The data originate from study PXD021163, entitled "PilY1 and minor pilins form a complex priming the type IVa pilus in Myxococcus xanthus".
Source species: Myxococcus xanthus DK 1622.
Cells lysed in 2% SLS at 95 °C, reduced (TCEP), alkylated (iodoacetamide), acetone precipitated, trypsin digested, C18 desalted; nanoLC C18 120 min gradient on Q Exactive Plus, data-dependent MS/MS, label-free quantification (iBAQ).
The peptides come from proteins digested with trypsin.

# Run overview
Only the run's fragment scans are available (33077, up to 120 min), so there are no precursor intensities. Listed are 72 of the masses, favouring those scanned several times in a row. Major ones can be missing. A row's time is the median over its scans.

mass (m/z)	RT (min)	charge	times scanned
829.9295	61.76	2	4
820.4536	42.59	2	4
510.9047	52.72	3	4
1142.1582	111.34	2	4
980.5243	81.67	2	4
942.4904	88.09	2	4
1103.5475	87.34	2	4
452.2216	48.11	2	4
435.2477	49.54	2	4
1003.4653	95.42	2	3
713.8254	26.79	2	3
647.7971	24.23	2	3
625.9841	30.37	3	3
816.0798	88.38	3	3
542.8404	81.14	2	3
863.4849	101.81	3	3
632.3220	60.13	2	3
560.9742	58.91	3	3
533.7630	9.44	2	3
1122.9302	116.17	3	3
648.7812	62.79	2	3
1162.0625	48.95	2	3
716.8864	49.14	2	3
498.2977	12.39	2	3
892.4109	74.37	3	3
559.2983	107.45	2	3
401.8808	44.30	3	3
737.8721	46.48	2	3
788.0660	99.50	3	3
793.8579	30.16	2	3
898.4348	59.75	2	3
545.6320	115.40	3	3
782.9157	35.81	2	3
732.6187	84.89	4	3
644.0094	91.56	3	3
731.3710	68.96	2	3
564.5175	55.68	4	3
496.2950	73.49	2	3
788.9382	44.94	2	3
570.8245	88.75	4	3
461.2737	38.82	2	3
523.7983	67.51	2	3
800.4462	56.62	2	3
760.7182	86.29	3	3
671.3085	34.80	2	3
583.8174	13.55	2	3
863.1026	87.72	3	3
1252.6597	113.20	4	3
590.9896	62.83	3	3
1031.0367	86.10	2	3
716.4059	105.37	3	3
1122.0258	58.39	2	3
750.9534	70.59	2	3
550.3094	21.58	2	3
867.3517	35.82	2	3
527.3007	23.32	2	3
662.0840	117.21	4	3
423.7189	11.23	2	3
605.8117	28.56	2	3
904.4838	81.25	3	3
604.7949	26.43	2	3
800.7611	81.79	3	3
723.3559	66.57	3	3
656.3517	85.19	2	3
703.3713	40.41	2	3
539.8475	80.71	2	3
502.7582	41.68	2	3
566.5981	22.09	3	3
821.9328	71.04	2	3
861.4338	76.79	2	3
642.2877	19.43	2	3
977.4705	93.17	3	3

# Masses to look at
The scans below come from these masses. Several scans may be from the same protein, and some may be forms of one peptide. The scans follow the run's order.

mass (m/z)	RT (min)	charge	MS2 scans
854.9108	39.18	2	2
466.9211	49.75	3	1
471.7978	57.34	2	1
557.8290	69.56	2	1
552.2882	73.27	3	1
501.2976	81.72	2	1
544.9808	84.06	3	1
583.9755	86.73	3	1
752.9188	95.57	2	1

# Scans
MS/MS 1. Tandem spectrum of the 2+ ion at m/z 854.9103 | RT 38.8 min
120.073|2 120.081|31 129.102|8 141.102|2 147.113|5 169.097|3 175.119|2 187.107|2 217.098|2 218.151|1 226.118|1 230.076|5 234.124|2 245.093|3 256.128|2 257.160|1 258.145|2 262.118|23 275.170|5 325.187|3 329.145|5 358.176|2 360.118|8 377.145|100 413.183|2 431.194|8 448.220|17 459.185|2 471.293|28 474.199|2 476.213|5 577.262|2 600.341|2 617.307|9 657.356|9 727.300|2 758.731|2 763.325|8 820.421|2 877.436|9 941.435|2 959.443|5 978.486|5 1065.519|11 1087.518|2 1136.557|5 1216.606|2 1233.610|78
Candidate sequences:
1. FNDVPASTGYGEPVQK, probability 99%
Fragment ions: y1 +K 147.113, y2 +Q 275.170, y4 +PV 471.293, y5 +E 600.341, y6 +G 657.356, y7 +Y 820.421, y8 +G 877.436, y9 +T 978.486, y10 +S 1065.519, y11 +A 1136.557, y12 +P 1233.610, y12^2 617.307, b2 +FN 262.118, b3 +D 377.145, b4 +V 476.213, y1-18 129.102, y2-18 257.160, y2-17 258.145, b2-17 245.093, b3-17 360.118, b4-17 459.185, a2 234.124, a4 448.220, internal PA-28 141.102, internal PA 169.097, internal ND 230.076, internal PAS 256.128, internal PVQ 325.187, internal NDV 329.145, internal PASTGY 577.262, Imm-F 120.081

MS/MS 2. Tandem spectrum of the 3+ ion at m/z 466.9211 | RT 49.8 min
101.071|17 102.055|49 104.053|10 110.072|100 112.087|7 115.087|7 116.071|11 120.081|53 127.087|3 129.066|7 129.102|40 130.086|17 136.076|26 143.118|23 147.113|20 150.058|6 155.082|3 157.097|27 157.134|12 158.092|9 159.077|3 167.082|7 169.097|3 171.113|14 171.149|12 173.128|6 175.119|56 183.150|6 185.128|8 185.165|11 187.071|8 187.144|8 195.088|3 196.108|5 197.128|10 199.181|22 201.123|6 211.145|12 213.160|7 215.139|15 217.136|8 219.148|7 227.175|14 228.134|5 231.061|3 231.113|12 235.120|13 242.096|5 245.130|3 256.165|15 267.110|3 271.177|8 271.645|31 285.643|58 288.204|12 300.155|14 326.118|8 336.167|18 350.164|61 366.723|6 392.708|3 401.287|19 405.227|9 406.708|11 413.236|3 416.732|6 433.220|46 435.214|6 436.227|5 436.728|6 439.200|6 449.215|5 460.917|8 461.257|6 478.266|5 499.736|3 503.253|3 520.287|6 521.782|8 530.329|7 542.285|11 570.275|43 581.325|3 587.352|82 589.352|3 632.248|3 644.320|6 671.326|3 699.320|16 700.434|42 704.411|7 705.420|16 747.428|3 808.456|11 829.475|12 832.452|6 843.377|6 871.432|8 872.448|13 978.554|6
Candidate sequences:
1. RFEHELGELLR, probability 99%
Fragment ions: y1 +R 175.119, y2 +L 288.204, y3 +L 401.287, y4 +E 530.329, y5 +G 587.352, y6 +L 700.434, y7 +E 829.475, b3 +RFE 433.220, b4 +H 570.275, b4^2 285.643, b5 +E 699.320, b5^2 350.164, b6^2 +L 406.708, b7^2 +G 435.214, b8^2 +E 499.736, y1-17 158.092, y2-17 271.177, a3 405.227, a4 542.285, a5 671.326, prec-18^3 460.917, internal LG-28 143.118, internal GE-28 159.077, internal LG 171.113, internal GE 187.071, internal LL-28 199.181, internal LL 227.175, internal EH 267.110, internal ELG 300.155, internal LGEL 413.236, Imm-E 102.055, Imm-H 110.072, Imm-R-17 112.087, Imm-F 120.081

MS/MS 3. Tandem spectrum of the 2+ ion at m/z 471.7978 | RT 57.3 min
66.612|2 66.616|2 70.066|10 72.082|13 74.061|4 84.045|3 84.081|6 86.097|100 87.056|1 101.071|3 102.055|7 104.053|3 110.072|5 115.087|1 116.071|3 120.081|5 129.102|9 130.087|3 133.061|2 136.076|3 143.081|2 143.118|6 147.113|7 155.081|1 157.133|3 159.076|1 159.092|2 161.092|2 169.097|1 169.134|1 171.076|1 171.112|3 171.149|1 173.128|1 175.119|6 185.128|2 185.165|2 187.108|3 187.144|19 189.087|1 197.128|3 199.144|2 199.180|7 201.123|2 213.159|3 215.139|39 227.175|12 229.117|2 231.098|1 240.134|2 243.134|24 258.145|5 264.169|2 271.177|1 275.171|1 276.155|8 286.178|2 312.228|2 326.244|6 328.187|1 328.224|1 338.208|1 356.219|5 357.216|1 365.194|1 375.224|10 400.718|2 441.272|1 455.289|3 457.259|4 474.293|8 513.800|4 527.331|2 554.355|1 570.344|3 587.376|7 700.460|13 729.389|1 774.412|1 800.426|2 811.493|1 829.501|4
Candidate sequences:
1. LEILVVEK, probability 99%
Fragment ions: y1 +K 147.113, y2 +E 276.155, y3 +V 375.224, y4 +V 474.293, y5 +L 587.376, y6 +I 700.460, y7 +E 829.501, b2 +LE 243.134, b3 +I 356.219, y1-18 129.102, y1-17 130.087, y2-18 258.145, y3-18 357.216, y5-17 570.344, y7-18 811.493, b3-18 338.208, a2 215.139, a3 328.224, internal VV-28 171.149, internal LV-28 185.165, internal VV 199.144, internal IL-28 199.180, internal VE-28 201.123, internal LV 213.159, internal IL 227.175, internal VE 229.117, internal LVV 312.228, internal ILV 326.244, internal VVE 328.187, internal LVVE 441.272, internal EILV 455.289, Imm-V 72.082, Imm-E-18 84.045, Imm-K-17 84.081, Imm-L/I 86.097, Imm-E 102.055

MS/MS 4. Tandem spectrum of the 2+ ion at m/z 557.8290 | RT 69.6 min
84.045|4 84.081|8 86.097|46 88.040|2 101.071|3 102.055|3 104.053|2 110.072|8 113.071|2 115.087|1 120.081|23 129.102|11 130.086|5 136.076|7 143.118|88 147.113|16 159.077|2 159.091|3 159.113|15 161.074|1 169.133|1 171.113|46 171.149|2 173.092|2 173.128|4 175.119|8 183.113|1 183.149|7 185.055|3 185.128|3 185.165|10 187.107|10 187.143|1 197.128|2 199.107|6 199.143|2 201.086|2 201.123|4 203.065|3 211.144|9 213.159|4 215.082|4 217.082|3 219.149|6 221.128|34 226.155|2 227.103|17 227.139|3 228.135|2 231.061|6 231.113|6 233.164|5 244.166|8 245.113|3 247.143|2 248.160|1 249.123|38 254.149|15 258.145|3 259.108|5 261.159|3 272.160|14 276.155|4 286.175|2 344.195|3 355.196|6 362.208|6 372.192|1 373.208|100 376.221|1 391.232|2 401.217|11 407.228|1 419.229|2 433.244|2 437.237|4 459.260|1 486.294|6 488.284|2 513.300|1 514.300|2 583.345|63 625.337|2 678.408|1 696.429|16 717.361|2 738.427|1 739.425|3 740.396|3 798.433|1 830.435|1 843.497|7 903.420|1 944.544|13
Candidate sequences:
1. AVTFIPLPEK, probability 99%
Fragment ions: y1 +K 147.113, y2 +E 276.155, y3 +P 373.208, y4 +L 486.294, y5 +P 583.345, y6 +I 696.429, y7 +F 843.497, y8 +T 944.544, b2 +AV 171.113, b3 +T 272.160, b4 +F 419.229, y1-18 129.102, y1-17 130.086, y2-18 258.145, y3-18 355.196, y9-18^2 513.300, b3-18 254.149, b4-18 401.217, b5-18 514.300, a2 143.118, a3 244.166, a4 391.232, internal VT-28 173.128, internal VT-18 183.113, internal IP-28 183.149, internal PE-28 199.107, internal VT 201.123, internal IP 211.144, internal TF-28 221.128, internal PE 227.103, internal TF-18 231.113, internal FI-28 233.164, internal TF 249.123, internal FI 261.159, internal TFI-18 344.195, internal TFI 362.208, internal PLPE 437.237, internal TFIP 459.260, Imm-E-18 84.045, Imm-K-17 84.081, Imm-L/I 86.097, Imm-E 102.055, Imm-F 120.081

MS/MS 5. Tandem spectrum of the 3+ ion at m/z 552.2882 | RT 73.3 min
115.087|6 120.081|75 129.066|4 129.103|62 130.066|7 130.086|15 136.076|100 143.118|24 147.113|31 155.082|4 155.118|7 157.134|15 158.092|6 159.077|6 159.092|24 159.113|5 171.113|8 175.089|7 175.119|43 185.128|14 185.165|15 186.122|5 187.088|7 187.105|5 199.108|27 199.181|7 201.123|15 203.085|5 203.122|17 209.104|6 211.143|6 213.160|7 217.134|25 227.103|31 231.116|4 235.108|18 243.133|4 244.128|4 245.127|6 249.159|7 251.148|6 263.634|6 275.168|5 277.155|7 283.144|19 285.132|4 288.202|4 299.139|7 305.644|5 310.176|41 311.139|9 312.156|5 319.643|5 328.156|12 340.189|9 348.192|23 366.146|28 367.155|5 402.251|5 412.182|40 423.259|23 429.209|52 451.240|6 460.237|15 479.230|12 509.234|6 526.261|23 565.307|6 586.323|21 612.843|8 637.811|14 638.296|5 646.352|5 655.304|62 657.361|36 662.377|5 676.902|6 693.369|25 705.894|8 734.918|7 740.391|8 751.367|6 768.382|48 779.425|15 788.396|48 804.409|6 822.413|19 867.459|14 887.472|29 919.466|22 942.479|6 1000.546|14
Candidate sequences:
1. KDANPELVMAYLYK, probability 99%
Fragment ions: y1 +K 147.113, y2 +Y 310.176, y3 +L 423.259, y4 +Y 586.323, y5 +A 657.361, y6 +M 788.396, y7 +V 887.472, y8 +L 1000.546, y9^2 +E 565.307, b2 +KD 244.128, b4 +AN 429.209, b5 +P 526.261, b5^2 263.634, b6 +E 655.304, b6^2 328.156, b7 +L 768.382, b8 +V 867.459, y1-18 129.103, y1-17 130.086, b2-17 227.103, b4-17 412.182, b5-17 509.234, b6-17^2 319.643, b7-17 751.367, a7 740.391, internal MA-28 175.089, internal LV-28 185.165, internal MA 203.085, internal VM-28 203.122, internal LV 213.160, internal VM 231.116, internal AY 235.108, internal EL 243.133, internal YL-28 249.159, internal YL 277.155, internal PEL 340.189, internal AYL 348.192, internal MAY 366.146, internal MAYL 479.230, Imm-Y 136.076

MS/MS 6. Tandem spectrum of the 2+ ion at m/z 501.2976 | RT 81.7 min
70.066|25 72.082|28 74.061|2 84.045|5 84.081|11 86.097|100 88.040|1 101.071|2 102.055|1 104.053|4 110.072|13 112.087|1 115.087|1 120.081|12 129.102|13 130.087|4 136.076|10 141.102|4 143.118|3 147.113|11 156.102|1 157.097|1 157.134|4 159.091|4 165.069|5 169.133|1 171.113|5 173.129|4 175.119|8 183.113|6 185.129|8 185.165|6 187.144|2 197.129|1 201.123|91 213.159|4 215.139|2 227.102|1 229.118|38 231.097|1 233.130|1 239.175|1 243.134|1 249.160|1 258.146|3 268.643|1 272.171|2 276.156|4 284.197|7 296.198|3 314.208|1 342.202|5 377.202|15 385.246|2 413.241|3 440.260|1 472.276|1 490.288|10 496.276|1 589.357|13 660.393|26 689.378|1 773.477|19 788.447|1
Candidate sequences:
1. DLLAVLTEK, probability 99%
Fragment ions: y1 +K 147.113, y2 +E 276.156, y3 +T 377.202, y4 +L 490.288, y5 +V 589.357, y6 +A 660.393, y7 +L 773.477, b2 +DL 229.118, b3 +L 342.202, b4 +A 413.241, y1-18 129.102, y1-17 130.087, y2-18 258.146, y4-18 472.276, a1 88.040, a2 201.123, a3 314.208, a4 385.246, internal AV-28 143.118, internal LA-28 157.134, internal AV 171.113, internal LA 185.129, internal VL-28 185.165, internal LT-28 187.144, internal LT-18 197.129, internal VL 213.159, internal LT 215.139, internal TE 231.097, internal LAV 284.197, Imm-V 72.082, Imm-T 74.061, Imm-E-18 84.045, Imm-K-17 84.081, Imm-L/I 86.097, Imm-E 102.055

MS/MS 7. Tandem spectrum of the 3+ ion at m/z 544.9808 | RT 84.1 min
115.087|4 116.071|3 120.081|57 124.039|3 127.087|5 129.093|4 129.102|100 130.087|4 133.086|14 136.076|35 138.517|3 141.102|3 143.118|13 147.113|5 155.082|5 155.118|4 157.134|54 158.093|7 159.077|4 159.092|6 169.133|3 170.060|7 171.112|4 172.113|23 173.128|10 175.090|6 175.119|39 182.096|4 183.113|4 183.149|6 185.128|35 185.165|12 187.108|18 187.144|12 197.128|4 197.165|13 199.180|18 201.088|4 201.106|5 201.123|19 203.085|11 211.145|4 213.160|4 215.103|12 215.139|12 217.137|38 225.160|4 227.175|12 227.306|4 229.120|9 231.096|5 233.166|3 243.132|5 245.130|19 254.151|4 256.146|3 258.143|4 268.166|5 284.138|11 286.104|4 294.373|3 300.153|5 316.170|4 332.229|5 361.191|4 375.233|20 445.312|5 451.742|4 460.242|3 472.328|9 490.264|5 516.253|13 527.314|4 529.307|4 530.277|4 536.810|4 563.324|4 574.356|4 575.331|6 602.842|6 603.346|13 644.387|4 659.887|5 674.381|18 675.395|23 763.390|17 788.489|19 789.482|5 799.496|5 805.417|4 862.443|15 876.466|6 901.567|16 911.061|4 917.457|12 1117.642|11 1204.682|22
Candidate sequences:
1. LAMLSSELLTELGKK, probability 99%
Fragment ions: y1 +K 147.113, y3 +GK 332.229, y4 +L 445.312, y5 +E 574.356, y6 +T 675.395, y7 +L 788.489, y8 +L 901.567, y10 +SE 1117.642, y11 +S 1204.682, y11^2 602.842, b2 +LA 185.128, b3 +M 316.170, y1-18 129.102, y1-17 130.087, a2 157.134, internal ELG 300.153

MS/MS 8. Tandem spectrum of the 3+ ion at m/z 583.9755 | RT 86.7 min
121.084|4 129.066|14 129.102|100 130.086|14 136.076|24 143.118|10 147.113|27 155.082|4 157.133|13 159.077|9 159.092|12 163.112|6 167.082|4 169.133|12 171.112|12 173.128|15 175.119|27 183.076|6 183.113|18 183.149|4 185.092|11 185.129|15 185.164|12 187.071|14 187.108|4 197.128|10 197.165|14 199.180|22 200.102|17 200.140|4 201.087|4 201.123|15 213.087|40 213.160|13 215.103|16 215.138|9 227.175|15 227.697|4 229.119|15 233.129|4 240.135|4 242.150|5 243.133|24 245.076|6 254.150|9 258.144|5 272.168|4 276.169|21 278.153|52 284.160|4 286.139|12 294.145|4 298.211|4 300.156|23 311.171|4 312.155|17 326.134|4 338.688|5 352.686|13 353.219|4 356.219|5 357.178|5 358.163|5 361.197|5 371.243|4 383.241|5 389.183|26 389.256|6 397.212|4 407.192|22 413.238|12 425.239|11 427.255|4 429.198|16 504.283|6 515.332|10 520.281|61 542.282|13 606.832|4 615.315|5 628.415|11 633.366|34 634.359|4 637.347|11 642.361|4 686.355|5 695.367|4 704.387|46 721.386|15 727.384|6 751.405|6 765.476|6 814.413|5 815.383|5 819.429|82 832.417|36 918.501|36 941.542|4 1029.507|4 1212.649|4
Candidate sequences:
1. FKLDEAQVDAILEMK, probability 99%
Fragment ions: y1 +K 147.113, y2 +M 278.153, y3 +E 407.192, y4 +L 520.281, y5 +I 633.366, y7 +DA 819.429, y8 +V 918.501, b2 +FK 276.169, b3 +L 389.256, b4 +D 504.283, b6^2 +EA 352.686, b7 +Q 832.417, y1-18 129.102, y1-17 130.086, y3-18 389.183, b3-18 371.243, b5-18 615.315, b6-18 686.355, b7-18 814.413, internal VDA 286.139, internal AIL 298.211, internal DAI 300.156, internal ILE 356.219, internal LDE 358.163, internal DAIL 413.238, internal AILE 427.255, internal LDEA 429.198

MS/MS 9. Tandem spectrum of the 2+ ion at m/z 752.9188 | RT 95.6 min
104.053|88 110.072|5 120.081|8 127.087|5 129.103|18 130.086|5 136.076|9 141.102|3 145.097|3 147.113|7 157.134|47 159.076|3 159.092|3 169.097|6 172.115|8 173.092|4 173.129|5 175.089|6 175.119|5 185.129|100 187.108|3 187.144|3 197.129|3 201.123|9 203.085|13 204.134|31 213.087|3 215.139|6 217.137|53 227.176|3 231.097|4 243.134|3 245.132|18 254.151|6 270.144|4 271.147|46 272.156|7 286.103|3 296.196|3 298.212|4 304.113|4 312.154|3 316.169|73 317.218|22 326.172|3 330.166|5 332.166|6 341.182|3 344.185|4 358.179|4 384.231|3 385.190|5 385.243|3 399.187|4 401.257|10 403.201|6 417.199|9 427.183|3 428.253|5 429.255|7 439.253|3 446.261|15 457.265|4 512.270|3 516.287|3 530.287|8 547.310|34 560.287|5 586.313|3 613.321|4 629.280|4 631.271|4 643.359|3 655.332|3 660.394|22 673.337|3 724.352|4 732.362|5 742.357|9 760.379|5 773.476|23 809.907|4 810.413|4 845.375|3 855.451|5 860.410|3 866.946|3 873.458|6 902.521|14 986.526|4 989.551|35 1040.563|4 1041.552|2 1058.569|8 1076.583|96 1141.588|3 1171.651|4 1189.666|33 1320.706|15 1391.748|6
Against scan 7, the neutral mass is about 128.10 Da lighter. The peaks in common include that scan's b2, b3 and y1. Moved by the same mass: scan 7's y3 to 204.134 (y2 here), y4 to 317.218 (y3 here), y5 to 446.261 (y4 here), y6 to 547.310 (y5 here), y7 to 660.394 (y6 here).
Candidate sequences:
1. LAMLSSELLTELGK, probability 99%
Fragment ions: y1 +K 147.113, y2 +G 204.134, y3 +L 317.218, y4 +E 446.261, y5 +T 547.310, y6 +L 660.394, y7 +L 773.476, y8 +E 902.521, y9 +S 989.551, y10 +S 1076.583, y11 +L 1189.666, y12 +M 1320.706, y13 +A 1391.748, b2 +LA 185.129, b3 +M 316.169, b4 +L 429.255, b5 +S 516.287, b7 +SE 732.362, y1-18 129.103, y1-17 130.086, y2-17 187.108, y4-18 428.253, y5-17 530.287, y10-18 1058.569, y11-18 1171.651, a2 157.134, a4 401.257, internal LS-28 173.129, internal AM-28 175.089, internal LT-28 187.144, internal LT-18 197.129, internal LS 201.123, internal AM 203.085, internal TE-18 213.087, internal LT 215.139, internal ML-28 217.137, internal LL 227.176, internal TE 231.097, internal EL 243.134, internal ML 245.132, internal SSE-18 286.103, internal SSE 304.113, internal SEL-18 312.154, internal SEL 330.166, internal MLS 332.166, internal AMLS 403.201, internal LSSE 417.199, internal ELLT 457.265, Imm-M 104.053

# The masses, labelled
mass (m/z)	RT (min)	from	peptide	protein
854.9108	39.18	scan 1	FNDVPASTGYGEPVQK	DNA topoisomerase (ATP-hydrolyzing) (Q1D9G9)
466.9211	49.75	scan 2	RFEHELGELLR	DNA topoisomerase (ATP-hydrolyzing) (Q1D9G9)
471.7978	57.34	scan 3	LEILVVEK	DNA topoisomerase (ATP-hydrolyzing) (Q1D9G9)
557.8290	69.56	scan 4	AVTFIPLPEK	DNA topoisomerase (ATP-hydrolyzing) (Q1D9G9)
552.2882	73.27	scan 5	KDANPELVMAYLYK	DNA topoisomerase (ATP-hydrolyzing) (Q1D9G9)
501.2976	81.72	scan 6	DLLAVLTEK	DNA topoisomerase (ATP-hydrolyzing) (Q1D9G9)
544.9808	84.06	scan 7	LAMLSSELLTELGKK	DNA topoisomerase (ATP-hydrolyzing) (Q1D9G9)
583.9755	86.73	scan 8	FKLDEAQVDAILEMK	DNA topoisomerase (ATP-hydrolyzing) (Q1D9G9)
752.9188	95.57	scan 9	LAMLSSELLTELGK	DNA topoisomerase (ATP-hydrolyzing) (Q1D9G9)

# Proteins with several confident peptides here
- Scans 1, 2, 3, 4, 5, 6, 7, 8 and 9: 9 peptides of DNA topoisomerase (ATP-hydrolyzing) (MXAN_2485, Q1D9G9). These scans cover residues 175-189, 356-369, 419-429, 468-482, 489-496, 618-633, 706-714 and 802-811 of its 813 residues.